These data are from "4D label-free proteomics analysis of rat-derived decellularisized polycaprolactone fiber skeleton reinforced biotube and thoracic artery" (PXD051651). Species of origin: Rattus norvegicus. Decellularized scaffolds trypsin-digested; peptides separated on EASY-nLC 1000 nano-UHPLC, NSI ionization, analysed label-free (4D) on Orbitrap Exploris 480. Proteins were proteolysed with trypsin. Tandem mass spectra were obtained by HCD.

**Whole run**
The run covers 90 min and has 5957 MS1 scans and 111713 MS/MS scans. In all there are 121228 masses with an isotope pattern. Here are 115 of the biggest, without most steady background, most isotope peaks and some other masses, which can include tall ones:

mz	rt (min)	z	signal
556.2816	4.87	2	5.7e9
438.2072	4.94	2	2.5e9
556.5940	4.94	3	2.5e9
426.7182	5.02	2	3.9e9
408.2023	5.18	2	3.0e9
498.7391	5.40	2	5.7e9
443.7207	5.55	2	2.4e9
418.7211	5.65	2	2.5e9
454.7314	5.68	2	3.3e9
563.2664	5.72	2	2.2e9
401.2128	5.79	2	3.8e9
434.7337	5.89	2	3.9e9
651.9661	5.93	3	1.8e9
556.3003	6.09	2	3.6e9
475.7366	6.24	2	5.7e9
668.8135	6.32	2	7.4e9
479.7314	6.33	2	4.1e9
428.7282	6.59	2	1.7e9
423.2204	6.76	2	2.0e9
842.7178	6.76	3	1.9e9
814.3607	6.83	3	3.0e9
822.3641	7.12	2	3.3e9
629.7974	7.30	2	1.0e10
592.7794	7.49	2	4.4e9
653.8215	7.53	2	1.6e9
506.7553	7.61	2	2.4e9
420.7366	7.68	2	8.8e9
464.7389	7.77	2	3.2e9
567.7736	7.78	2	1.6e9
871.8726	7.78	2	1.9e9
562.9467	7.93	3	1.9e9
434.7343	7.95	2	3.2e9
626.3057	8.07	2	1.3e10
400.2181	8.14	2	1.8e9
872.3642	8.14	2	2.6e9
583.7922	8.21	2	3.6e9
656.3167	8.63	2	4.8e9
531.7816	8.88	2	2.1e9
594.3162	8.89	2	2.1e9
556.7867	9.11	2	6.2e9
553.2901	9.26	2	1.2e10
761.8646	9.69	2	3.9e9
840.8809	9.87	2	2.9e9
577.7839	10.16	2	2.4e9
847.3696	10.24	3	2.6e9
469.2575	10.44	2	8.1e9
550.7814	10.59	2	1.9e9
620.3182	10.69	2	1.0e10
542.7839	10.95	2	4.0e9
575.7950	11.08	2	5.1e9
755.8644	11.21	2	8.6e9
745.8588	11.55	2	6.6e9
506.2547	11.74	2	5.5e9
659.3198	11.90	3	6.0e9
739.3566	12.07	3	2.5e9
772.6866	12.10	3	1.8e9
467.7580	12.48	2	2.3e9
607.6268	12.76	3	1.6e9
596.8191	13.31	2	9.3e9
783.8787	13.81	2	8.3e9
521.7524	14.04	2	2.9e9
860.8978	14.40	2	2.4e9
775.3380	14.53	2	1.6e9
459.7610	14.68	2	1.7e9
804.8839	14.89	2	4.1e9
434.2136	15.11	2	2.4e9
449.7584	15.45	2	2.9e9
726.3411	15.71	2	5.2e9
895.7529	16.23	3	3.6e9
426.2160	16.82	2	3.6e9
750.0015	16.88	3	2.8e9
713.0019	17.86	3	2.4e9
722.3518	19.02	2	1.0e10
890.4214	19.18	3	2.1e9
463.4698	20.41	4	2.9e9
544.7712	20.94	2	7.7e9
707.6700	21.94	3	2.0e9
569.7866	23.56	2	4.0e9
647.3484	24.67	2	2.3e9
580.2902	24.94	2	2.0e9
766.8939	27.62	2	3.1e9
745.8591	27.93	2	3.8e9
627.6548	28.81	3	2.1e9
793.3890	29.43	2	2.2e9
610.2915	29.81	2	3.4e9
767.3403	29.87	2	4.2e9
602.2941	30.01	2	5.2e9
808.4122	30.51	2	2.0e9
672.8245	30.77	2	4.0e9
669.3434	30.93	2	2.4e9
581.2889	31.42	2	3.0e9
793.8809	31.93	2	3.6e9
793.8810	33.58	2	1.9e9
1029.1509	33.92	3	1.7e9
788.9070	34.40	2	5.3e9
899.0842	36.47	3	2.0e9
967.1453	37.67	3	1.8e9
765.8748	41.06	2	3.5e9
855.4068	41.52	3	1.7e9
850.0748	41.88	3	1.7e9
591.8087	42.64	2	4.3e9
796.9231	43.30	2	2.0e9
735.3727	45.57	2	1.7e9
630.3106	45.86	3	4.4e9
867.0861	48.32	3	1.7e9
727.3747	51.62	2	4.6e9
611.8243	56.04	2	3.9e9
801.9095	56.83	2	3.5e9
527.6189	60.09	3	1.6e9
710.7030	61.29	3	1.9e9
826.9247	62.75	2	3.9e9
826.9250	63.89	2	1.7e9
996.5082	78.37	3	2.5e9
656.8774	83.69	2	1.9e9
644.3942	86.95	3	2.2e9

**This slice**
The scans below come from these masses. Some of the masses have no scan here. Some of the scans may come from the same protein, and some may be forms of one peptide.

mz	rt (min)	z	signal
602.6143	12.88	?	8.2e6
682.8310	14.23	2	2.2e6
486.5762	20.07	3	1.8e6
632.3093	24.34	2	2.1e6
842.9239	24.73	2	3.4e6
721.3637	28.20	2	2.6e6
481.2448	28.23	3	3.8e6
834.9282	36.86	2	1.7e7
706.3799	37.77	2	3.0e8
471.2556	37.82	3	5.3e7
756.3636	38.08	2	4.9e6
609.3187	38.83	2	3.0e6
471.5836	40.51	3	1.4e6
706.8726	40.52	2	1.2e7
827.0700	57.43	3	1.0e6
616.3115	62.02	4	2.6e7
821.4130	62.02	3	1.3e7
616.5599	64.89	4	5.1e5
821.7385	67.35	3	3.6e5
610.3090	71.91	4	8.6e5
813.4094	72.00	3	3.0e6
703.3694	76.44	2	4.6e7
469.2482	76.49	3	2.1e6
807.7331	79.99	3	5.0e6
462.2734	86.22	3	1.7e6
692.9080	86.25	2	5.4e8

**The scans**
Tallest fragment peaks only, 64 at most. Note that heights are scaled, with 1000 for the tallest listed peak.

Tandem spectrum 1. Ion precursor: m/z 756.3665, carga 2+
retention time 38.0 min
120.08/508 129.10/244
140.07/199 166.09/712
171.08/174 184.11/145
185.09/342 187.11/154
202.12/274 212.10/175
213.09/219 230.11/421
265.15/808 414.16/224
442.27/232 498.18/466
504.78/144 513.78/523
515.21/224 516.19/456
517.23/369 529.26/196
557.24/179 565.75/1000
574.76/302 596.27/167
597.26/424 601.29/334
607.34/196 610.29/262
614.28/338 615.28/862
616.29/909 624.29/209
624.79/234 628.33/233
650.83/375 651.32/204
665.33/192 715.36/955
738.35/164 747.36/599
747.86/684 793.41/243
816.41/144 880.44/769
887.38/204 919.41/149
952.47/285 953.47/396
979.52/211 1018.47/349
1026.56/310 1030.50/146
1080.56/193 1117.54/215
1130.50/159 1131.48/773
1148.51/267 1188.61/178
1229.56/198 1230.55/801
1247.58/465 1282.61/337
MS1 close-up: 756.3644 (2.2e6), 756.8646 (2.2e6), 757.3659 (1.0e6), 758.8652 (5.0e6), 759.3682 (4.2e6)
Shortlist:
- QTSDTVSGEKDVVF: near certain
Peak assignments: b11-18^2+ = 565.75 | b12-18^2+ = 615.28 | y2 = 265.15 | b12-17 = 1230.55 | b11-17 = 1131.48 | y8 = 880.44 | y1 = 166.09 | precursor-17^2+ = 747.86 | precursor-18^2+ = 747.36 | immonium F = 120.08 | b12 = 1247.58 | b5-17 = 516.19 | b2 = 230.11 | b6-18 = 614.28 | y12 = 1282.61 | b11^2+ = 574.76 | a2 = 202.12 | b11 = 1148.51 | y7 = 793.41 | b12^2+ iso1 = 624.79 | internal KDVV = 442.27 | b5-18 = 515.21 | b4-18 = 414.16 | b2-17 = 213.09 | y9 = 979.52 | b12^2+ = 624.29 | b9-18 = 887.38 | b12-18 = 1229.56 | y5 = 607.34 | y10 = 1080.56 | b2-18 = 212.10 | b11-18 = 1130.50 | internal VS = 187.11

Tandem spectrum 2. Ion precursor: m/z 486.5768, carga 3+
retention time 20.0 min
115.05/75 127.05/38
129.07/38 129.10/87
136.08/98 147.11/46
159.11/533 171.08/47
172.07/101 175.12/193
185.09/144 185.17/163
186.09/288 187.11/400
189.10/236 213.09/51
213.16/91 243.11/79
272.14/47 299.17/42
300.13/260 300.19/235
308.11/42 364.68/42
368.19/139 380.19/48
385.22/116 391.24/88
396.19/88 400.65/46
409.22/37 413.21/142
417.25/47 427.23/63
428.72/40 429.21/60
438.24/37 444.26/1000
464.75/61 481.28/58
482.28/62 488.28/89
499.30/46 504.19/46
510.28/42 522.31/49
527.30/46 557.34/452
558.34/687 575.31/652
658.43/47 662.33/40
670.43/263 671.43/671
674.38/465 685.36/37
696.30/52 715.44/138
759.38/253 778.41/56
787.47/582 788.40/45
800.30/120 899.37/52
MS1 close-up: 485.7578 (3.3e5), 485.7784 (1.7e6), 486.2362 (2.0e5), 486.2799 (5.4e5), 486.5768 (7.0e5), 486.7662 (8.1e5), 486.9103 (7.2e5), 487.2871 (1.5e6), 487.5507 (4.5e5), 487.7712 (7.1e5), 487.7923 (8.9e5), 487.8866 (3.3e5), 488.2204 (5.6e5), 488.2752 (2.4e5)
Shortlist:
- SHM[Oxidation]DQQGVISAIR: long shot
Peak assignments: y1 = 175.12 | y7 = 715.44 | b7 = 800.30 | b8 = 899.37 | y6 = 658.43 | b7^2+ = 400.65 | b5^2+ = 308.11

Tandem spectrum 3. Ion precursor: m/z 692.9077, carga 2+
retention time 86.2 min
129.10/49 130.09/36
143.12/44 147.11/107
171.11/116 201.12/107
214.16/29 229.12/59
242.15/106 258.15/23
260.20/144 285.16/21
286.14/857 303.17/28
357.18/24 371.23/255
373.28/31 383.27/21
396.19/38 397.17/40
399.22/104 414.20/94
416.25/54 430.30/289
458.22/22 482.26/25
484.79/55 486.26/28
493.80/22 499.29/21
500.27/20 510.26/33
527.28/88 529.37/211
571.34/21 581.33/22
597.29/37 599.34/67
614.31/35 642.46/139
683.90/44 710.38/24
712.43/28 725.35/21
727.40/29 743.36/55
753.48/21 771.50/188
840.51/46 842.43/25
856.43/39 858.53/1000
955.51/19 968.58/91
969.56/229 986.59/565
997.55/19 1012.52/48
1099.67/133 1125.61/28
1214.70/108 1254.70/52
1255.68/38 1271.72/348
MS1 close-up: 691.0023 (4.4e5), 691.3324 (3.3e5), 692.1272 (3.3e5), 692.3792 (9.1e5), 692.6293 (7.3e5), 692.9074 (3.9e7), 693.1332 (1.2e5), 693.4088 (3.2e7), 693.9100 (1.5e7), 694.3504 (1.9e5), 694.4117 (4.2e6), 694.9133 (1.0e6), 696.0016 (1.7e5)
Shortlist:
- IGDLQSEIVGLLK: near certain
Peak assignments: y8 = 858.53 | b3 = 286.14 | y9 = 986.59 | y12 = 1271.72 | y4 = 430.30 | a4 = 371.23 | y9-17 = 969.56 | y5 = 529.37 | y7 = 771.50 | y2 = 260.20 | y6 = 642.46 | y10 = 1099.67 | b2 = 171.11 | y11 = 1214.70 | internal DL-28 = 201.12 | y1 = 147.11 | internal LQ = 242.15 | b4 = 399.22 | internal GDLQ = 414.20 | y9-18 = 968.58 | b5 = 527.28 | y11-17^2+ = 599.34 | internal DL = 229.12 | b7 = 743.36 | y9-18^2+ = 484.79 | y12-17 = 1254.70 | y1-18 = 129.10 | b10 = 1012.52 | a2 = 143.12 | precursor-18^2+ = 683.90 | b8 = 856.43 | b6-17 = 597.29 | y1-17 = 130.09 | b6 = 614.31 | b5-17 = 510.26 | y3 = 373.28 | internal LQ-28 = 214.16 | b11 = 1125.61 | internal DLQ = 357.18 | a3 = 258.15 | internal LQSE = 458.22 | y9^2+ = 493.80 | b7-18 = 725.35 | internal IVGL = 383.27 | a5 = 499.29 | y7-18 = 753.48 | b9 = 955.51

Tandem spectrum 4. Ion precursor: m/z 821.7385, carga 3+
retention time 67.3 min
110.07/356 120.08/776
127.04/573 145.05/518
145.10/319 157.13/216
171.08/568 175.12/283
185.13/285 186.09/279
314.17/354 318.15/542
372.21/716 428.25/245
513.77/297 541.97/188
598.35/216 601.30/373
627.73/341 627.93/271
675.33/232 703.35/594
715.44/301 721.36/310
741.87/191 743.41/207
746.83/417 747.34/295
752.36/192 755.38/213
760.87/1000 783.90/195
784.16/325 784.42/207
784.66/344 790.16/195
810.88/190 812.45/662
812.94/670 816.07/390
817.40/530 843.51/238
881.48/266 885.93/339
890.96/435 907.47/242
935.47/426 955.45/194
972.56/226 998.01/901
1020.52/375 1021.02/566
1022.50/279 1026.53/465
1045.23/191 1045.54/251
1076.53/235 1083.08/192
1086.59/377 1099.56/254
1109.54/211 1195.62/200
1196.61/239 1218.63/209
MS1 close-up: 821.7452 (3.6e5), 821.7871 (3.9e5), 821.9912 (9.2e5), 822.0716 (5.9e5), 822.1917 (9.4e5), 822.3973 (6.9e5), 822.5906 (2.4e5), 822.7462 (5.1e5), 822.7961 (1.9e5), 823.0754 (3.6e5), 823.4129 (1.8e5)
Shortlist:
- TRPEFYLN[Deamidated]SHMDQQGVISAIR: very likely
Peak assignments: immonium F = 120.08 | b12^2+ = 746.83 | precursor-17^3+ = 816.07 | y10 = 1086.59 | immonium H = 110.07 | y13^2+ = 721.36 | y7 = 715.44 | y1 = 175.12 | b8 = 1022.50 | b7 = 907.47

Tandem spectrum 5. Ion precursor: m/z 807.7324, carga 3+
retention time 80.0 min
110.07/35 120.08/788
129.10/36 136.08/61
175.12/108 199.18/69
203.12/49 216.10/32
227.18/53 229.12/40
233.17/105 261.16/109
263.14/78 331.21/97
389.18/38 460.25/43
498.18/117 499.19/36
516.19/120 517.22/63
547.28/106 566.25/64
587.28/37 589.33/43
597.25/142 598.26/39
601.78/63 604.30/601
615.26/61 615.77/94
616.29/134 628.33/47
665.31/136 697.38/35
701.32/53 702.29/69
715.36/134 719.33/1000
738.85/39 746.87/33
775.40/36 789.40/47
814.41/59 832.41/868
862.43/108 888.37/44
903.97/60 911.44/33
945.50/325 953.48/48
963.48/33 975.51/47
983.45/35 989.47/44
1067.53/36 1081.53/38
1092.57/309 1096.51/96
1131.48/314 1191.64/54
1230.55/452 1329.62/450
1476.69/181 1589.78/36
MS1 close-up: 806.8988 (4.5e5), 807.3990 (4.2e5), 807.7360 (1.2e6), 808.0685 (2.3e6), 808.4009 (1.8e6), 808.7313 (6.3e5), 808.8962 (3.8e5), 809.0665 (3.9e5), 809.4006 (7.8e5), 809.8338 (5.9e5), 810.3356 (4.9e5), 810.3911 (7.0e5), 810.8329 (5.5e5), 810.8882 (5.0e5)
Shortlist:
- [Gln->pyro-Glu]-QTSDTVSGEKDVVFLIDGSEGVR: near certain
Peak assignments: y7 = 719.33 | y8 = 832.41 | immonium F = 120.08 | y6 = 604.30 | b12 = 1230.55 | b13 = 1329.62 | y9 = 945.50 | b11 = 1131.48 | y10 = 1092.57 | b14 = 1476.69 | b6-18 = 597.25 | b13^2+ = 665.31 | b5 = 516.19 | b5-18 = 498.18 | internal FL = 261.16 | y1 = 175.12 | y5 = 547.28 | internal FL-28 = 233.17 | y3 = 331.21 | b12^2+ = 615.77 | internal LI-28 = 199.18 | b7 = 702.29 | b11^2+ = 566.25 | b6 = 615.26 | y17^2+ = 903.97 | y8-18 = 814.41 | y11 = 1191.64 | internal LI = 227.18 | y7-18 = 701.32 | y4 = 460.25 | internal ID = 229.12 | b14^2+ = 738.85 | y6-17 = 587.28 | b15 = 1589.78

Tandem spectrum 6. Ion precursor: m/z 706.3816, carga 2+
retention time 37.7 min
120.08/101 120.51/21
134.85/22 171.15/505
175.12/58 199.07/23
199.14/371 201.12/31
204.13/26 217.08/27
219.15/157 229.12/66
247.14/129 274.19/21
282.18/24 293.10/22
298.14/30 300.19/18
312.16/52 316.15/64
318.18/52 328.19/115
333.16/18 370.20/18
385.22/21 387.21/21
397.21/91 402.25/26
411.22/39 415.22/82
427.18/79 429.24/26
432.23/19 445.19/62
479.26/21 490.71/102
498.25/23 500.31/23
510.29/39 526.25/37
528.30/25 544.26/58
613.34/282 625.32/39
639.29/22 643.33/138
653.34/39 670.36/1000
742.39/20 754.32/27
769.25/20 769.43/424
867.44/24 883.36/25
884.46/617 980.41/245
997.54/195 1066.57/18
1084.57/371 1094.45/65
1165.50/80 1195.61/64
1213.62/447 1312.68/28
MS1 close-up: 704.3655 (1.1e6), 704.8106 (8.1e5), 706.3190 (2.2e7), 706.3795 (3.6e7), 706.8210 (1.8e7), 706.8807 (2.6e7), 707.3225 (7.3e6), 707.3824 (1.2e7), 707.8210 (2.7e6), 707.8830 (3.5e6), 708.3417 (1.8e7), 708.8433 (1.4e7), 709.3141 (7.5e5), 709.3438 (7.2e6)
Shortlist:
- VVESLDVGPNQVR: near certain
Peak assignments: y6 = 670.36 | y8 = 884.46 | a2 = 171.15 | y11 = 1213.62 | y7 = 769.43 | y10 = 1084.57 | b2 = 199.14 | y5 = 613.34 | y9 = 997.54 | b6 = 643.33 | b3 = 328.19 | b4-18 = 397.21 | b4 = 415.22 | internal VE = 229.12 | internal VES = 316.15 | y11-18 = 1195.61 | internal ESLD = 445.19 | y1 = 175.12 | b5-18 = 510.29 | y6-17 = 653.34 | b6-18 = 625.32 | internal SL = 201.12 | internal VES-18 = 298.14 | y12 = 1312.68 | internal ES = 217.08 | y3 = 402.25 | internal VESL = 429.24 | b5 = 528.30 | y8-17 = 867.44 | internal ES-18 = 199.07 | a5 = 500.31 | y2 = 274.19 | y7^2+ = 385.22 | b7 = 742.39 | a3 = 300.19 | y10-18 = 1066.57
Probably mixed in: VFANPEDC[Carbamidomethyl]AGFGK [z=2] - y2 = 204.13 | b2 = 247.14 | b3 = 318.18 | b4 = 432.23 | y5 = 479.26 | y6 = 639.29 | y7 = 754.32 | y8 = 883.36 | y9 = 980.41 | y10 = 1094.45 | y11 = 1165.50

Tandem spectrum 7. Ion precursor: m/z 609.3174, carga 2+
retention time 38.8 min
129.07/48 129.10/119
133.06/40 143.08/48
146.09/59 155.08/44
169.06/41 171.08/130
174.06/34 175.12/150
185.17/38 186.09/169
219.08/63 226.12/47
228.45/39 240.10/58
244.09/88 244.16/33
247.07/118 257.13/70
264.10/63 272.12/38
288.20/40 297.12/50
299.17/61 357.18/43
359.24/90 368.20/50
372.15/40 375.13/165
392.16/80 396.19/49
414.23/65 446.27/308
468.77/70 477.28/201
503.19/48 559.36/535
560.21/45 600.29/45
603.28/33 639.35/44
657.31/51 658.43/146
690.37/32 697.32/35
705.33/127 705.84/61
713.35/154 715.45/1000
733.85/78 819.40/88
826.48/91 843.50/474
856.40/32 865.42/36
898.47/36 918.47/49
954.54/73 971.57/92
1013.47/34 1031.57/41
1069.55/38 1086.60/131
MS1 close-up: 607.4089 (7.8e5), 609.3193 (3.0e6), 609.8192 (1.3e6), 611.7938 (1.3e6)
Relative to scan 4, the neutral mass is about 1245.57 Da lighter. The peaks in common include scan 4's y1, y7 and y10.
Shortlist:
- MDQQGVISAIR: near certain
Peak assignments: y7 = 715.45 | y5 = 559.36 | y8 = 843.50 | y4 = 446.27 | y9-18^2+ = 477.28 | internal QG = 186.09 | b3 = 375.13 | y1 = 175.12 | y6 = 658.43 | y10 = 1086.60 | b2 = 247.07 | y9 = 971.57 | y8-17 = 826.48 | y3 = 359.24 | internal DQ = 244.09 | y9-17 = 954.54 | internal QQ = 257.13 | a2 = 219.08 | b4 = 503.19 | b5 = 560.21 | internal DQQ = 372.15 | y2 = 288.20

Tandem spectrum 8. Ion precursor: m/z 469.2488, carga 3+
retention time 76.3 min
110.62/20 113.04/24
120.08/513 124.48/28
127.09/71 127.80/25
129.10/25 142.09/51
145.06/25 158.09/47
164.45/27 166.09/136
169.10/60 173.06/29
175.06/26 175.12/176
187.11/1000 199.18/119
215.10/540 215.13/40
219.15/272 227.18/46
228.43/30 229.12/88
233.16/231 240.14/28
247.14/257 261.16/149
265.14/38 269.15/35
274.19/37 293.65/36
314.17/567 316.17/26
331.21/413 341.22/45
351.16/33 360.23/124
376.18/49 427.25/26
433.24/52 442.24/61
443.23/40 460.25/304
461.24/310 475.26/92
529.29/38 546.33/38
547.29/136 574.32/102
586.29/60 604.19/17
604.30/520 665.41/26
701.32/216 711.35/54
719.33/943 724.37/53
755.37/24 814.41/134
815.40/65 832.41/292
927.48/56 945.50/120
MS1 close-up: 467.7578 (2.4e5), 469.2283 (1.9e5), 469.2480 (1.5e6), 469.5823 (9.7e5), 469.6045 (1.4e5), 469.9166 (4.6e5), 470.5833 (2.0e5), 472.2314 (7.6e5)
Against scan 5, this peptide measures about 1015.45 Da lighter. Shared peaks include scan 5's y1, y3, y4, y5, y6, y7, y8 and y9. Moved by the same mass: scan 5's b12 to 215.10 (b2 here), b13 to 314.17 (b3 here), b14 to 461.24 (b4 here), b15 to 574.32 (b5 here).
Shortlist:
- DVVFLIDGSEGVR: near certain
Peak assignments: a2 = 187.11 | y7 = 719.33 | b3 = 314.17 | b2 = 215.10 | y6 = 604.30 | immonium F = 120.08 | y3 = 331.21 | b4 = 461.24 | y4 = 460.25 | y8 = 832.41 | internal VF-28 = 219.15 | internal VF = 247.14 | internal FL-28 = 233.16 | y7-18 = 701.32 | y1 = 175.12 | internal FL = 261.16 | y5 = 547.29 | y8-18 = 814.41 | internal VFL = 360.23 | y9 = 945.50 | internal LI-28 = 199.18 | b5 = 574.32 | internal ID = 229.12 | y4-18 = 442.24 | y6-18 = 586.29 | y9-18 = 927.48 | a4 = 433.24 | y1-17 = 158.09 | internal LI = 227.18 | b4-18 = 443.23 | y5-18^2+ = 265.14 | a5 = 546.33 | y2 = 274.19 | y6-18^2+ = 293.65 | y7-18^2+ = 351.16 | internal DG = 173.06 | internal GS = 145.06

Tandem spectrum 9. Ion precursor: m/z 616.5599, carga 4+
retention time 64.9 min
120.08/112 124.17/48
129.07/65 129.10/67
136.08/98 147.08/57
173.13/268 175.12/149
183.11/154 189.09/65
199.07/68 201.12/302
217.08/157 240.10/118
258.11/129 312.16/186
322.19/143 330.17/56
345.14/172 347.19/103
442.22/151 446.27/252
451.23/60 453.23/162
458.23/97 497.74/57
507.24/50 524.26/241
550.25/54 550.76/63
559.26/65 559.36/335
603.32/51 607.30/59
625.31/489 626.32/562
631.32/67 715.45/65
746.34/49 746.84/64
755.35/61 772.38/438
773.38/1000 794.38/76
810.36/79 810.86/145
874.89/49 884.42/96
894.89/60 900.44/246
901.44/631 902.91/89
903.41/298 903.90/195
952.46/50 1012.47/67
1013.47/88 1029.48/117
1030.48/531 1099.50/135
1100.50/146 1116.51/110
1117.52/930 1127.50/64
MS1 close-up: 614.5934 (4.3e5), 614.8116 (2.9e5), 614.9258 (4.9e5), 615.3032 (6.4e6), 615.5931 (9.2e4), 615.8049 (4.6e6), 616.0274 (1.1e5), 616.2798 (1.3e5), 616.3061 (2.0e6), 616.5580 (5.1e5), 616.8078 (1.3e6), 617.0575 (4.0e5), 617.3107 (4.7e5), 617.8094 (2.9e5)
The same neutral mass as scan 4, at another charge, but 2 min earlier. The peaks in common include scan 4's b12^2+, y1 and y7.
Shortlist:
- TRPEFYLN[Deamidated]SHMDQQGVISAIR: toss-up
- TRPEFYLNSHMDQQGVISAIR at M+1: long shot
- TRPEFYLNSHMDQ[Deamidated]QGVISAIR: long shot
- TRPEFYLNSHMDQQ[Deamidated]GVISAIR: long shot
Peak assignments, assuming the first: y5 = 559.36 | b15^2+ = 903.41 | y4 = 446.27 | y1 = 175.12 | b13^2+ = 810.86 | immonium F = 120.08 | immonium Y = 136.08 | b6 = 794.38 | b5 = 631.32 | y7 = 715.45 | b12^2+ = 746.84 | b15-17^2+ = 894.89 | b14^2+ = 874.89

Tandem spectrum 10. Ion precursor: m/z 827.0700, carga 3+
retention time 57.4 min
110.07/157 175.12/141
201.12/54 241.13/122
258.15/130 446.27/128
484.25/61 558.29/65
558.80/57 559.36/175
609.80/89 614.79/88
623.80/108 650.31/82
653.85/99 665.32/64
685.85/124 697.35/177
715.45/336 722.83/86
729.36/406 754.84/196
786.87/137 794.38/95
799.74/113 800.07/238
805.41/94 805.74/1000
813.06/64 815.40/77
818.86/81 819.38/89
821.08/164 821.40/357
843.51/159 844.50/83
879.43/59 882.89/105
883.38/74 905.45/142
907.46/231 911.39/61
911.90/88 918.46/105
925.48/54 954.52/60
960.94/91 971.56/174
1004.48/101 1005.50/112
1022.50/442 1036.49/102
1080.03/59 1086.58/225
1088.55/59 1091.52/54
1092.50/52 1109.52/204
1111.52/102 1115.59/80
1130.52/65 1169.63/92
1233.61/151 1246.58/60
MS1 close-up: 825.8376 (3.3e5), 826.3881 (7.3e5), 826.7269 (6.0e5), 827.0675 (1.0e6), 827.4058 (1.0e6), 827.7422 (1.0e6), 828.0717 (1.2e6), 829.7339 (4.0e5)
Compared with scan 4, the neutral mass is about 15.99 Da heavier. Recurring here: that scan's b7, b8, y1, y7 and y10. Shifted by that mass, divided by the ion's charge: scan 4's b12^2+ to 754.84, y13^2+ to 729.36.
Shortlist:
- TRPEFYLN[Deamidated]SHM[Oxidation]DQQGVISAIR: near certain
Peak assignments: precursor-64^3+ = 805.74 | b8 = 1022.50 | y13^2+ = 729.36 | precursor-17^3+ = 821.40 | y7 = 715.45 | b7 = 907.46 | y10 = 1086.58 | b9 = 1109.52 | b12^2+ = 754.84 | y5 = 559.36 | y9 = 971.56 | y8 = 843.51 | immonium H = 110.07 | y11 = 1233.61 | y1 = 175.12 | y14^2+ = 786.87 | b2 = 258.15 | y4 = 446.27 | y12^2+ = 685.85 | b2-17 = 241.13 | b10^2+ = 623.80 | b14^2+ = 882.89 | y19^2+ = 1111.52 | b8-18 = 1004.48 | y12-64^2+ = 653.85 | b6 = 794.38 | y11-64 = 1169.63 | b16^2+ = 960.94 | b10-18^2+ = 614.79 | b15^2+ iso1 = 911.90 | b13^2+ = 818.86 | b15^2+ = 911.39 | b4 = 484.25 | b10 = 1246.58 | b9-18 = 1091.52 | internal IS = 201.12 | b9-17 = 1092.50

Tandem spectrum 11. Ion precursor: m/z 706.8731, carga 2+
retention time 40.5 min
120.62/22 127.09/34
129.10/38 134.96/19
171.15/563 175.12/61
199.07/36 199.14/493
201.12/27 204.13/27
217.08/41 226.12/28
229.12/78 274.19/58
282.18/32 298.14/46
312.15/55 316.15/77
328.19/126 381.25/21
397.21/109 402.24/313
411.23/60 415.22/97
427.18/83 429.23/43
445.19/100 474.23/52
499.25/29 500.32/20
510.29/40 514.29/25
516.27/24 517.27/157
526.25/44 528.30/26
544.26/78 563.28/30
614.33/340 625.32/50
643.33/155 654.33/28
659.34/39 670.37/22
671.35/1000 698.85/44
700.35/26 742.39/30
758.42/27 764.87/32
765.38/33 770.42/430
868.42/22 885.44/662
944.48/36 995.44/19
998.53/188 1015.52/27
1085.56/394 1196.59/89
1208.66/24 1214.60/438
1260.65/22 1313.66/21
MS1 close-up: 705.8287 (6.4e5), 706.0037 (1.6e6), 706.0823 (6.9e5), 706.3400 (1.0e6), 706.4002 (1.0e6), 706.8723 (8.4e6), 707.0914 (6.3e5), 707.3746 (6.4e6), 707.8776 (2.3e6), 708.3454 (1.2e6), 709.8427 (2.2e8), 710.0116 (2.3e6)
Against scan 6, this peptide measures about 0.98 Da heavier. Shared peaks include scan 6's b3, b4, b5, b6, b7, y1, y2 and y3. Moved by the same mass: that scan's y5 to 614.33, y6 to 671.35, y7 to 770.42, y8 to 885.44, y9 to 998.53.
Shortlist:
- VVESLDVGPN[Deamidated]QVR: near certain
Peak assignments: y6 = 671.35 | y8 = 885.44 | a2 = 171.15 | b2 = 199.14 | y11 = 1214.60 | y7 = 770.42 | y10 = 1085.56 | y5 = 614.33 | y3 = 402.24 | y9 = 998.53 | y4 = 517.27 | b6 = 643.33 | b3 = 328.19 | b4-18 = 397.21 | internal ESLD = 445.19 | b4 = 415.22 | y11-18 = 1196.59 | internal VE = 229.12 | internal VES = 316.15 | y1 = 175.12 | y2 = 274.19 | b6-18 = 625.32 | internal VES-18 = 298.14 | internal ES = 217.08 | b5-18 = 510.29 | internal ES-18 = 199.07 | b7 = 742.39 | y6-17 = 654.33 | internal SL = 201.12 | b5 = 528.30 | y8-17 = 868.42 | y12 = 1313.66

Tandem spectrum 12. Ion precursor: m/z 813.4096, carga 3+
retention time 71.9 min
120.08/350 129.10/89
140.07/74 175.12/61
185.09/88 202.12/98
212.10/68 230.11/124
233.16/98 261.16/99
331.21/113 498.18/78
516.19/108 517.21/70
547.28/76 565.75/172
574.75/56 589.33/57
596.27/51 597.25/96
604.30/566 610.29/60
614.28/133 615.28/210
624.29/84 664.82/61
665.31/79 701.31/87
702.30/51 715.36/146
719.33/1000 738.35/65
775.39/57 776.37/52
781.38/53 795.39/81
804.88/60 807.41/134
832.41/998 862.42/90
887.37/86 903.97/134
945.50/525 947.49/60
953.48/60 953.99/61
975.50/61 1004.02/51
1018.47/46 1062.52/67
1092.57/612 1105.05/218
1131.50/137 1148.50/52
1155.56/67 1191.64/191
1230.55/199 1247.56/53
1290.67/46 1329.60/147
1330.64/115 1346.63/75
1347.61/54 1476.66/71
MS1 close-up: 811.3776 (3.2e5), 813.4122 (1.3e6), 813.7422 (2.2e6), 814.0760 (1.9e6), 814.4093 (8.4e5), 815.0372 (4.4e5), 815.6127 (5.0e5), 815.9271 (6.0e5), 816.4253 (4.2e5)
Relative to scan 5, the neutral mass is about 17.03 Da heavier. The peaks in common include that scan's y3, y5, y6, y8, y9, y10, y11 and y17^2+. Moved by the same mass, divided by the ion's charge: scan 5's b7 to 719.33, b11 to 1148.50, b11^2+ to 574.75, b12 to 1247.56, b12^2+ to 624.29.
Shortlist:
- QTSDTVSGEKDVVFLIDGSEGVR: near certain
Peak assignments: b7 = 719.33 | y8 = 832.41 | y10 = 1092.57 | y6 = 604.30 | y9 = 945.50 | immonium F = 120.08 | y21^2+ = 1105.05 | b12-18^2+ = 615.28 | b12-17 = 1230.55 | y11 = 1191.64 | b11-18^2+ = 565.75 | b13-17 = 1329.60 | b11-17 = 1131.50 | precursor-18^3+ = 807.41 | y17^2+ = 903.97 | b6-18 = 614.28 | b2 = 230.11 | y3 = 331.21 | b5-17 = 516.19 | internal FL = 261.16 | a2 = 202.12 | internal FL-28 = 233.16 | b7-18 = 701.31 | b9-18 = 887.37 | b12^2+ = 624.29 | b15-17^2+ = 795.39 | b13-17^2+ = 665.31 | y5 = 547.28 | b13 = 1346.63 | b14-17 = 1476.66 | b2-18 = 212.10 | y22^2+ = 1155.56 | b14-18^2+ = 738.35 | y1 = 175.12 | b13-18^2+ = 664.82 | y18^2+ = 953.48 | b11^2+ = 574.75 | b12 = 1247.56 | b11 = 1148.50 | b7-17 = 702.30 | y19^2+ = 1004.02

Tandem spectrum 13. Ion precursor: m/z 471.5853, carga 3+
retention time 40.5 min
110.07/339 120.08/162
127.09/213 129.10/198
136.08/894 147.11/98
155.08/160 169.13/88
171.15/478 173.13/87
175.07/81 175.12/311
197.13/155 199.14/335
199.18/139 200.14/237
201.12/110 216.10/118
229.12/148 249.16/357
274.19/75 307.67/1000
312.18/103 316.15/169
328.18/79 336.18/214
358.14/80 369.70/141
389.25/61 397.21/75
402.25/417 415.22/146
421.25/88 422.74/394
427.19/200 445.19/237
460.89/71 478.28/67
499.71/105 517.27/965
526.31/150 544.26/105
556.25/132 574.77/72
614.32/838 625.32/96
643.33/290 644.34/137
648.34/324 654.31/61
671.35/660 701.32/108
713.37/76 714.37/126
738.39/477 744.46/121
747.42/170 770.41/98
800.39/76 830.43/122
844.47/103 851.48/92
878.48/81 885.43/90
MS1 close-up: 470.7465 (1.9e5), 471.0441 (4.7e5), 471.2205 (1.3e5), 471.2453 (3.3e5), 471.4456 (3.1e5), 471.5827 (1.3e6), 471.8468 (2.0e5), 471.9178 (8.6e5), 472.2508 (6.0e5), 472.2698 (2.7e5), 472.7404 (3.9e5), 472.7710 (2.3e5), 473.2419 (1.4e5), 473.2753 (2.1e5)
The same neutral mass as scan 11, at another charge and at about the same time. Shared peaks include scan 11's y1, y2, y3, y4, y5, y6, y7 and y8.
Shortlist:
- VVESLDVGPN[Deamidated]QVR: near certain
Peak assignments: y5^2+ = 307.67 | y4 = 517.27 | y5 = 614.32 | y6 = 671.35 | a2 = 171.15 | y3 = 402.25 | b2 = 199.14 | y1 = 175.12 | b6 = 643.33 | internal ESLD = 445.19 | y6^2+ = 336.18 | internal GP-28 = 127.09 | internal VES = 316.15 | internal GP = 155.08 | internal VE = 229.12 | b4 = 415.22 | internal SL = 201.12 | y7 = 770.41 | b6-18 = 625.32 | y8 = 885.43 | internal SL-28 = 173.13 | b3 = 328.18 | y2 = 274.19 | b4-18 = 397.21

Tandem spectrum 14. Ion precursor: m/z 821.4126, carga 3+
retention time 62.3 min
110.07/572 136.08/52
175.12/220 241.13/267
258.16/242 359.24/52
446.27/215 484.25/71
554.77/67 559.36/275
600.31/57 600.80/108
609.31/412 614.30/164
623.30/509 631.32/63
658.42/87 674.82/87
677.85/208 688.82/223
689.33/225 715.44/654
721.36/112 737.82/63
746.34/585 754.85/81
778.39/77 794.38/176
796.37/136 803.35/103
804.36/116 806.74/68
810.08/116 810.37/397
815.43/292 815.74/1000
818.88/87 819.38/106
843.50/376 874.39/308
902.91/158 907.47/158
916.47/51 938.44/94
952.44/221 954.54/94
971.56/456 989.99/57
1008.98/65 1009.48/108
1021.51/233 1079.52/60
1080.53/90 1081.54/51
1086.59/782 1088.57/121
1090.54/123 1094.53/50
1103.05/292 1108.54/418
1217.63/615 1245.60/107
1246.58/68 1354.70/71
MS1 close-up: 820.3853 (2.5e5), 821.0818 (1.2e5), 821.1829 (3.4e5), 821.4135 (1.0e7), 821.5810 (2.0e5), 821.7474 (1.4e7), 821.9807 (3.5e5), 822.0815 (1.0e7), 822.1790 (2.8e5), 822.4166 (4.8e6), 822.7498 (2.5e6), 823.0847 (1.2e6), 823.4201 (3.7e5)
Against scan 4, the neutral mass is about 0.98 Da lighter. Shared peaks include scan 4's b7, y1, y7, y10 and y13^2+. Moved by the same mass, divided by the ion's charge: that scan's b8 to 1021.51, b12^2+ to 746.34.
Shortlist:
- TRPEFYLNSHMDQQGVISAIR: near certain
Peak assignments: precursor-17^3+ = 815.74 | y10 = 1086.59 | y7 = 715.44 | y11 = 1217.63 | b12^2+ = 746.34 | immonium H = 110.07 | b10^2+ = 623.30 | y9 = 971.56 | b9 = 1108.54 | b13^2+ = 810.37 | y8 = 843.50 | b14^2+ = 874.39 | y19^2+ = 1103.05 | y5 = 559.36 | b2-17 = 241.13 | b2 = 258.16 | b8 = 1021.51 | b11^2+ iso1 = 689.33 | b11^2+ = 688.82 | b16^2+ = 952.44 | y1 = 175.12 | y4 = 446.27 | y12^2+ = 677.85 | b6 = 794.38 | b5-17 = 614.30 | b7 = 907.47 | b15^2+ = 902.91 | b9-18 = 1090.54 | y13^2+ = 721.36 | b17^2+ iso1 = 1009.48 | y11-17^2+ = 600.80 | b10 = 1245.60 | y9-17 = 954.54 | y6 = 658.42 | y14^2+ = 778.39 | b4 = 484.25 | y12 = 1354.70 | b9^2+ = 554.77 | b17^2+ = 1008.98 | b12-17^2+ = 737.82 | b5 = 631.32 | y17^2+ = 989.99 | immonium Y = 136.08 | y3 = 359.24 | y16^2+ = 916.47 | y19-17^2+ = 1094.53

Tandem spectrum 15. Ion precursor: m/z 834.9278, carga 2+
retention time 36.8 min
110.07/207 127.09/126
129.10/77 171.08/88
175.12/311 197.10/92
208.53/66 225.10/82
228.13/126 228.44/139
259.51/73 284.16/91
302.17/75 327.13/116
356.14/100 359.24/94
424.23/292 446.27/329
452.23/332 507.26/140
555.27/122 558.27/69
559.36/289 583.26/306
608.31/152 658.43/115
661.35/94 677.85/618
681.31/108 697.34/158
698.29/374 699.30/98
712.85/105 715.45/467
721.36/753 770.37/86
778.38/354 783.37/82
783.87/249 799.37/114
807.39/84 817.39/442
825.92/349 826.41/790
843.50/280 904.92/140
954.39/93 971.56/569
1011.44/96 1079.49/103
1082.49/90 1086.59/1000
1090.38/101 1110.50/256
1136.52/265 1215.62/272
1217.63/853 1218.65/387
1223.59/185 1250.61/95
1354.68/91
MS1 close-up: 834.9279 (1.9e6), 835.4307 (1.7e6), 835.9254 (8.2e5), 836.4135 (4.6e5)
Relative to scan 7, the neutral mass is about 451.22 Da heavier. The peaks in common include that scan's y3, y4, y5, y6, y7, y8, y9 and y10. Moved by the same mass: that scan's b2 to 698.29 (b6 here), b5 to 1011.44 (b9 here).
Shortlist:
- LNSHMDQQGVISAIR: near certain
Peak assignments: y10 = 1086.59 | y11 = 1217.63 | precursor-17^2+ = 826.41 | y13^2+ = 721.36 | y12^2+ = 677.85 | y9 = 971.56 | y7 = 715.45 | b6 = 698.29 | y14^2+ = 778.38 | precursor-18^2+ = 825.92 | b4 = 452.23 | y4 = 446.27 | y1 = 175.12 | b5 = 583.26 | a4 = 424.23 | y5 = 559.36 | y8 = 843.50 | b10 = 1110.50 | immonium H = 110.07 | b11 = 1223.59 | b2 = 228.13 | a5 = 555.27 | y6 = 658.43 | y13-17^2+ = 712.85 | internal SHM = 356.14 | b9 = 1011.44 | y3 = 359.24 | internal SH-28 = 197.10 | y12 = 1354.68 | internal SH = 225.10

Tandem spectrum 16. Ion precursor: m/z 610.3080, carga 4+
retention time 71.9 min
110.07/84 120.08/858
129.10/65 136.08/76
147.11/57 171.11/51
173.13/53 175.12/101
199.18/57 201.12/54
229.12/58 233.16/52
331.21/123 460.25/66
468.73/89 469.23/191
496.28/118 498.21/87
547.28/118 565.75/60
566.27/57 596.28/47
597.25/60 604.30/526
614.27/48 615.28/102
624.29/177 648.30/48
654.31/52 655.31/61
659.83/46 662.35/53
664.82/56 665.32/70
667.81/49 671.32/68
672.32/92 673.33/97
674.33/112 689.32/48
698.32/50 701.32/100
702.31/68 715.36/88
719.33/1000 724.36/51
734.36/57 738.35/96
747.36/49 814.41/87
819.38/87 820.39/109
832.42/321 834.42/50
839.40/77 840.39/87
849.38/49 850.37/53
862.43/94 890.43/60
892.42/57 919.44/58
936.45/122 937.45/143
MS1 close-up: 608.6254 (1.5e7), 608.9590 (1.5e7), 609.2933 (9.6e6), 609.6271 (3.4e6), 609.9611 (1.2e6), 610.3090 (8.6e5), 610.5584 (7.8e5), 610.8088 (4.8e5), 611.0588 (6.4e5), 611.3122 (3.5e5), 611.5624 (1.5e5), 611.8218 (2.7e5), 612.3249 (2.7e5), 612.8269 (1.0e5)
The same neutral mass as scan 12, at another charge and at about the same time. The peaks in common include scan 12's b7, b12^2+, y1, y3, y5, y6 and y8.
Shortlist:
- QTSDTVSGEKDVVFLIDGSEGVR: very likely
Peak assignments: b7 = 719.33 | immonium F = 120.08 | y6 = 604.30 | y8 = 832.42 | b12^2+ = 624.29 | b18-18^2+ = 937.45 | y3 = 331.21 | y5 = 547.28 | b12-18^2+ = 615.28 | y1 = 175.12 | b7-18 = 701.32 | b14-18^2+ = 738.35 | y8-18 = 814.41 | b13-17^2+ = 665.32 | b7-17 = 702.31 | y4 = 460.25 | b11-18^2+ = 565.75 | internal ID = 229.12 | b13-18^2+ = 664.82 | internal TV = 201.12 | internal TV-28 = 173.13 | b14^2+ = 747.36

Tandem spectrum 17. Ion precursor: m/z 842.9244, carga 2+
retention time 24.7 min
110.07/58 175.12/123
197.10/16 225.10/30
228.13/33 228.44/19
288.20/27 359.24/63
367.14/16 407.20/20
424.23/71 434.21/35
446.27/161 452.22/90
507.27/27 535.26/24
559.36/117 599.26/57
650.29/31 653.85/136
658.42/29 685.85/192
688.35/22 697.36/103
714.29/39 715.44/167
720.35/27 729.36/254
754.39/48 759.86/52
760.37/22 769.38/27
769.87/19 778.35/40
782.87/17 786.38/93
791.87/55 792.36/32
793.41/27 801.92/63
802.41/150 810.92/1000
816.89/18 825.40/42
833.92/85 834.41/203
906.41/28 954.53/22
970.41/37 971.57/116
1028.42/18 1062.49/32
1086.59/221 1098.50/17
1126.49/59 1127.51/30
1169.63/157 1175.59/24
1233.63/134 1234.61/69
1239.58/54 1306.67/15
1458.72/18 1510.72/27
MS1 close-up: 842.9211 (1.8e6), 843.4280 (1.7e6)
Compared with scan 15, this peptide measures about 15.99 Da heavier. Recurring here: that scan's y1, y3, y4, y5, y6, y7, y9 and y10. Moved by the same mass: that scan's b5 to 599.26, b6 to 714.29, b10 to 1126.49, b11 to 1239.58, y11 to 1233.63.
Shortlist:
- LNSHM[Oxidation]DQQGVISAIR: near certain
Peak assignments: precursor-64^2+ = 810.92 | y13^2+ = 729.36 | y10 = 1086.59 | precursor-17^2+ = 834.41 | y12^2+ = 685.85 | y7 = 715.44 | y4 = 446.27 | y11-64 = 1169.63 | y12-64^2+ = 653.85 | y11 = 1233.63 | y1 = 175.12 | y5 = 559.36 | y9 = 971.57 | y13-64^2+ = 697.36 | y14^2+ = 786.38 | b4 = 452.22 | precursor-18^2+ = 833.92 | a4 = 424.23 | y3 = 359.24 | b10 = 1126.49 | immonium H = 110.07 | b5 = 599.26 | b11 = 1239.58 | y14-64^2+ = 754.39 | b7-64 = 778.35 | b6 = 714.29 | b8 = 970.41 | b4-18 = 434.21 | b2 = 228.13 | b10-64 = 1062.49 | b6-64 = 650.29 | internal SH = 225.10 | y6 = 658.42 | b8-64 = 906.41 | y13-18^2+ = 720.35 | y2 = 288.20 | b14 = 1510.72 | b5-64 = 535.26 | y9-17 = 954.53 | a10 = 1098.50 | internal SH-28 = 197.10

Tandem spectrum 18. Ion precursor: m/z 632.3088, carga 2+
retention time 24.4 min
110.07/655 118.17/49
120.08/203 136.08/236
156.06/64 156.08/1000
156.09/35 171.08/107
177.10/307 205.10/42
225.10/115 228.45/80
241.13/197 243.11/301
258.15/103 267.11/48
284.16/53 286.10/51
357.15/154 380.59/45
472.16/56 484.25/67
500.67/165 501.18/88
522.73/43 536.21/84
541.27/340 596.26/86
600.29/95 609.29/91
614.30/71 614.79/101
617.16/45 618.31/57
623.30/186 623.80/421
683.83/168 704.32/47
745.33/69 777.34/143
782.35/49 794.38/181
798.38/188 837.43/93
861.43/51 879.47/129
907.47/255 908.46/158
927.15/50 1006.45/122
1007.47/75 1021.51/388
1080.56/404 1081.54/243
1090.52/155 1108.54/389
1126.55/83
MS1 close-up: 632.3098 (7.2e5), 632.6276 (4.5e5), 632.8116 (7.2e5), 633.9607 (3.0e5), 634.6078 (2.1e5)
Compared with scan 14, the neutral mass is about 1198.61 Da lighter. The peaks in common include scan 14's b2, b4, b6, b7, b8 and b9. Moved by the same mass: that scan's y12 to 156.08 (y1 here).
Shortlist:
- TRPEFYLNSH: near certain
Peak assignments: y1 = 156.08 | immonium H = 110.07 | precursor-17^2+ = 623.80 | b9 = 1108.54 | b8 = 1021.51 | y2 = 243.11 | b7 = 907.47 | immonium Y = 136.08 | immonium F = 120.08 | b2-17 = 241.13 | precursor-18^2+ = 623.30 | b6 = 794.38 | b9-18 = 1090.52 | y3 = 357.15 | a7 = 879.47 | y8 = 1006.45 | y2-18 = 225.10 | b2 = 258.15 | b5-17 = 614.30 | b4 = 484.25

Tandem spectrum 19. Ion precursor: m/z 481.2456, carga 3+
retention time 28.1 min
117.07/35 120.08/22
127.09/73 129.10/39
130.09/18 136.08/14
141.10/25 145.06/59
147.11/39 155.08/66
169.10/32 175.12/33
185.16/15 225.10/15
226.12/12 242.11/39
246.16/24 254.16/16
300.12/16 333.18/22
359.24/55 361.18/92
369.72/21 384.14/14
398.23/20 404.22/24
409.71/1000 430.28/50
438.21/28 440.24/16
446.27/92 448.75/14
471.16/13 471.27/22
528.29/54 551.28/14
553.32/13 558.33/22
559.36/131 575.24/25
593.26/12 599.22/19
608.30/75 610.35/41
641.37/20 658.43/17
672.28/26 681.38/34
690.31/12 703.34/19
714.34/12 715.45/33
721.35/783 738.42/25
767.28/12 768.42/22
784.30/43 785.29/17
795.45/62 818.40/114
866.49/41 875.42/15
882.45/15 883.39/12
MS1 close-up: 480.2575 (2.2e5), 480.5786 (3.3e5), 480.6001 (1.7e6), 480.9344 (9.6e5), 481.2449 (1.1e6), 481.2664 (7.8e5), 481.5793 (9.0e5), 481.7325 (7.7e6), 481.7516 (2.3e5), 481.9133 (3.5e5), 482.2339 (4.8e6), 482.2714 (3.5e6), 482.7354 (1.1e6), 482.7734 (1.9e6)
Relative to scan 7, the neutral mass is about 224.09 Da heavier. Recurring here: scan 7's y1, y3, y4, y5 and y6. Shifted by that mass: scan 7's b2 to 471.16 (b4 here), b3 to 599.22 (b5 here), b5 to 784.30 (b7 here).
Shortlist:
- SHMDQQGVISAIR: very likely
Peak assignments: y5 = 559.36 | y4 = 446.27 | y3 = 359.24 | b7 = 784.30 | y1 = 175.12 | b5 = 599.22 | y6 = 658.43 | b5^2+ = 300.12 | b2 = 225.10 | b7-17^2+ = 384.14 | b4 = 471.16 | b7-17 = 767.28

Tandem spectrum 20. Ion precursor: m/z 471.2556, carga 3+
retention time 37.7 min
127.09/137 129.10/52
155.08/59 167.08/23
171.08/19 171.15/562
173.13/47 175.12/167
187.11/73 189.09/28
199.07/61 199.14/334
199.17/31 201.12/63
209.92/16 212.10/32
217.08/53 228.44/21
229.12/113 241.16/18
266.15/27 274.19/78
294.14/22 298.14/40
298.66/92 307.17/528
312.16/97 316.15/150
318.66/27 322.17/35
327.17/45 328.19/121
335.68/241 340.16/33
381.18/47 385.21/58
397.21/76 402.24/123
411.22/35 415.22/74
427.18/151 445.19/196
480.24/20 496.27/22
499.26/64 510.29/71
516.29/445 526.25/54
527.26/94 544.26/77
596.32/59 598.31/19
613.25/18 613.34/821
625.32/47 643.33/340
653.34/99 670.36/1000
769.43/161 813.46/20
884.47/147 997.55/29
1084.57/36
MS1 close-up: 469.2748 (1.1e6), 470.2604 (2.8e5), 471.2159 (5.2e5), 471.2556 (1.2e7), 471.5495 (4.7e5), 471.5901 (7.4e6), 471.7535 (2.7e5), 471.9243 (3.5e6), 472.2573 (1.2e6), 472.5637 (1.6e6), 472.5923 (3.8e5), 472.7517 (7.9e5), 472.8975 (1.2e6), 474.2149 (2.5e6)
Same neutral mass as scan 6, in a different charge state and at about the same time. Shared peaks include that scan's y3, y5, y6, y7, y7^2+, y8, y9 and y10.
Shortlist:
- VVESLDVGPNQVR: near certain
Peak assignments: y6 = 670.36 | y5 = 613.34 | a2 = 171.15 | y5^2+ = 307.17 | y4 = 516.29 | b6 = 643.33 | b2 = 199.14 | y6^2+ = 335.68 | internal ESLD = 445.19 | y1 = 175.12 | y7 = 769.43 | internal VES = 316.15 | y8 = 884.47 | internal GP-28 = 127.09 | y3 = 402.24 | b3 = 328.19 | internal VE = 229.12 | y6-17 = 653.34 | y5-17^2+ = 298.66 | y2 = 274.19 | b4-18 = 397.21 | b4 = 415.22 | b5-18 = 510.29 | y4-17 = 499.26 | internal SL = 201.12 | internal ES-18 = 199.07 | internal GP = 155.08 | y5-17 = 596.32 | y7^2+ = 385.21 | internal ES = 217.08 | internal SL-28 = 173.13 | b6-18 = 625.32 | y6-17^2+ = 327.17 | internal VES-18 = 298.14 | y10 = 1084.57 | internal PNQ = 340.16 | internal PN = 212.10 | y9 = 997.55 | internal ES-28 = 189.09 | y11-18^2+ = 598.31

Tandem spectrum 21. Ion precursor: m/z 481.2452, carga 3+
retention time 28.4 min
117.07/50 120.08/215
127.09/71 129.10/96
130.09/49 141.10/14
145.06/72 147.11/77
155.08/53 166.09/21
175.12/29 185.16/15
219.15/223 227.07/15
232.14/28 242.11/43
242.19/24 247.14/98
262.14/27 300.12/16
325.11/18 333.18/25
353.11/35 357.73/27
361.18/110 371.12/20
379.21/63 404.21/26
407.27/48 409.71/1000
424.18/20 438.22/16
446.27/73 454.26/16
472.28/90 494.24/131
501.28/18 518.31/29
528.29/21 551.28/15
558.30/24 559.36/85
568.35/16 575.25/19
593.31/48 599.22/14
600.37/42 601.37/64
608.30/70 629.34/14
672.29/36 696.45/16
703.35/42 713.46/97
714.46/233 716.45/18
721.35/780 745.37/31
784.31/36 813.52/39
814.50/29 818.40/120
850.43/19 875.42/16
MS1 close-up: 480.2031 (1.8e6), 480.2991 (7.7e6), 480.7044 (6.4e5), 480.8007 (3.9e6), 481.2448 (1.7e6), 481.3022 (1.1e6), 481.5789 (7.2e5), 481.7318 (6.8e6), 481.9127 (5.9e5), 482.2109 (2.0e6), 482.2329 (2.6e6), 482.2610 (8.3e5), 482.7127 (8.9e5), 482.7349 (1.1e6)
Same precursor as scan 19 and at about the same time. Shared peaks include scan 19's b5, b5^2+, b7, y1, y4 and y5.
Shortlist:
- SHMDQQGVISAIR: toss-up
Peak assignments: y5 = 559.36 | y4 = 446.27 | b7 = 784.31 | y1 = 175.12 | b5^2+ = 300.12 | b5 = 599.22

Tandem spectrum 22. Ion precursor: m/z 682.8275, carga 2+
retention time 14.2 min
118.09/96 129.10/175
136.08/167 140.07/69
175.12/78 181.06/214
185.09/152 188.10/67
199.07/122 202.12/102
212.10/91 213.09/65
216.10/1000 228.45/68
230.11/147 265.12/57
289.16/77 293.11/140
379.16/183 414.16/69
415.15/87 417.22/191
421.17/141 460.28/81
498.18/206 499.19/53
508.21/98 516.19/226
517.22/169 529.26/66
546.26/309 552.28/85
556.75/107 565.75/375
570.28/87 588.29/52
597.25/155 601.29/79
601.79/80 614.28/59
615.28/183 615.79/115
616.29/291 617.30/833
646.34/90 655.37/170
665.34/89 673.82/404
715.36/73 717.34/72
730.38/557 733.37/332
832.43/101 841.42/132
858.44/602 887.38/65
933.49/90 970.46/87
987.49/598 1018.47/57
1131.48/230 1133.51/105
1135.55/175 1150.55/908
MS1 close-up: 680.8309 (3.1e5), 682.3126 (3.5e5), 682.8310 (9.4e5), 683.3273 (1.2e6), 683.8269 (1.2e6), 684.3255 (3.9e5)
Compared with scan 1, the neutral mass is about 147.08 Da lighter. Recurring here: scan 1's b2. Shifted by that mass: that scan's y7 to 646.34 (y6 here), y8 to 733.37 (y7 here), y9 to 832.43 (y8 here), y10 to 933.49 (y9 here), y12 to 1135.55 (y11 here).
Shortlist:
- QTSDTVSGEKDVV: near certain
Peak assignments: precursor-18^2+ = 673.82 | b11-18^2+ = 565.75 | y7 = 733.37 | b11-17 = 1131.48 | b5-17 = 516.19 | y11 = 1135.55 | b2 = 230.11 | a2 = 202.12 | y8 = 832.43 | y1 = 118.09 | b2-18 = 212.10 | y9 = 933.49 | y6 = 646.34 | b4-17 = 415.15 | y4 = 460.28 | y7-18 = 715.36 | b4-18 = 414.16 | b9-18 = 887.38 | b2-17 = 213.09 | b6-18 = 614.28

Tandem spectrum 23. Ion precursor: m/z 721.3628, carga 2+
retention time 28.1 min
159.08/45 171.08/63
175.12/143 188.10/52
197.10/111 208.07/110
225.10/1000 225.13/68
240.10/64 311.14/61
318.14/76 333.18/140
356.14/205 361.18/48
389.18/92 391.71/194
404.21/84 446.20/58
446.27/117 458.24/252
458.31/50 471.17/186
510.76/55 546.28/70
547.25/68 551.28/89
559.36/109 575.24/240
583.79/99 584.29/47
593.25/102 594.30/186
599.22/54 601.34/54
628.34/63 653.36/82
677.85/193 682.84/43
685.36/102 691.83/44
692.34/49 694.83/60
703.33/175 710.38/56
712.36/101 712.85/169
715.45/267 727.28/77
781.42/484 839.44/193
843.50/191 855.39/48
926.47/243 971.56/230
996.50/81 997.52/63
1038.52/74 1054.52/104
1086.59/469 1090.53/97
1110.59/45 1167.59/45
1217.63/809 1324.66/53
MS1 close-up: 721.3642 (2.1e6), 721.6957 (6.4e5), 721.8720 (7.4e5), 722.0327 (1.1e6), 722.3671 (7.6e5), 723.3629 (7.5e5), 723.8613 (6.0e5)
The same neutral mass as scan 19, at another charge and at about the same time. Shared peaks include scan 19's b2, b4, b5, y1, y4 and y5.
Shortlist:
- SHMDQQGVISAIR: near certain
Peak assignments: b2 = 225.10 | y11 = 1217.63 | y10 = 1086.59 | y7 = 715.45 | y9 = 971.56 | b3 = 356.14 | y12^2+ = 677.85 | y8 = 843.50 | b4 = 471.17 | precursor-17^2+ = 712.85 | y1 = 175.12 | y4 = 446.27 | a2 = 197.10 | y5 = 559.36 | precursor-18^2+ = 712.36 | b6 = 727.28 | b5 = 599.22 | internal SA = 159.08

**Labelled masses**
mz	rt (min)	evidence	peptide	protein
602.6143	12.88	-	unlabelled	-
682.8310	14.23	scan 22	QTSDTVSGEKDVV	Col6a3
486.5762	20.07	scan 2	SHM[Oxidation]DQQGVISAIR (only a guess)	Col6a3, if the peptide is right
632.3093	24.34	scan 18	TRPEFYLNSH	Col6a3
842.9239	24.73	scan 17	LNSHM[Oxidation]DQQGVISAIR	Col6a3
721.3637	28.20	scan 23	SHMDQQGVISAIR	Col6a3
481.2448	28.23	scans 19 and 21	SHMDQQGVISAIR	Col6a3
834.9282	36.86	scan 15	LNSHMDQQGVISAIR	Col6a3
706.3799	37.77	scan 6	VVESLDVGPNQVR	Col6a3
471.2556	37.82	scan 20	VVESLDVGPNQVR	Col6a3
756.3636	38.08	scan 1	QTSDTVSGEKDVVF	Col6a3
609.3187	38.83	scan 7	MDQQGVISAIR	Col6a3
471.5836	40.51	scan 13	VVESLDVGPN[Deamidated]QVR	Col6a3
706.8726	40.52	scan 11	VVESLDVGPN[Deamidated]QVR	Col6a3
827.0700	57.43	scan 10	TRPEFYLN[Deamidated]SHM[Oxidation]DQQGVISAIR	Col6a3
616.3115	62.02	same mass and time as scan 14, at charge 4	TRPEFYLNSHMDQQGVISAIR	Col6a3
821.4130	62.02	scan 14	TRPEFYLNSHMDQQGVISAIR	Col6a3
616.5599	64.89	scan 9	TRPEFYLN[Deamidated]SHMDQQGVISAIR (modification uncertain)	Col6a3
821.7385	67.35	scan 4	TRPEFYLN[Deamidated]SHMDQQGVISAIR	Col6a3
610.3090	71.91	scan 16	QTSDTVSGEKDVVFLIDGSEGVR	Col6a3
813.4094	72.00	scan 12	QTSDTVSGEKDVVFLIDGSEGVR	Col6a3
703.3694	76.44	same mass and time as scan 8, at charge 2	DVVFLIDGSEGVR	Col6a3
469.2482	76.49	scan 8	DVVFLIDGSEGVR	Col6a3
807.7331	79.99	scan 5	[Gln->pyro-Glu]-QTSDTVSGEKDVVFLIDGSEGVR	Col6a3
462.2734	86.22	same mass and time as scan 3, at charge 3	IGDLQSEIVGLLK	Col6a3
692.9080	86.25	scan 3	IGDLQSEIVGLLK	Col6a3

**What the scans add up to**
- Scans 1, 3, 4, 5, 6, 7, 8, 9, 10, 11, 12, 13, 14, 15, 16, 17, 18, 19, 20, 22 and 23: 11 peptides of Collagen alpha-3(VI) chain (Col6a3, A0A8I6AHL9). These scans cover residues 1002-1014, 1017-1039, 1052-1064 and 1074-1094 of its 3316 residues. Scans 2 and 21 may belong here too.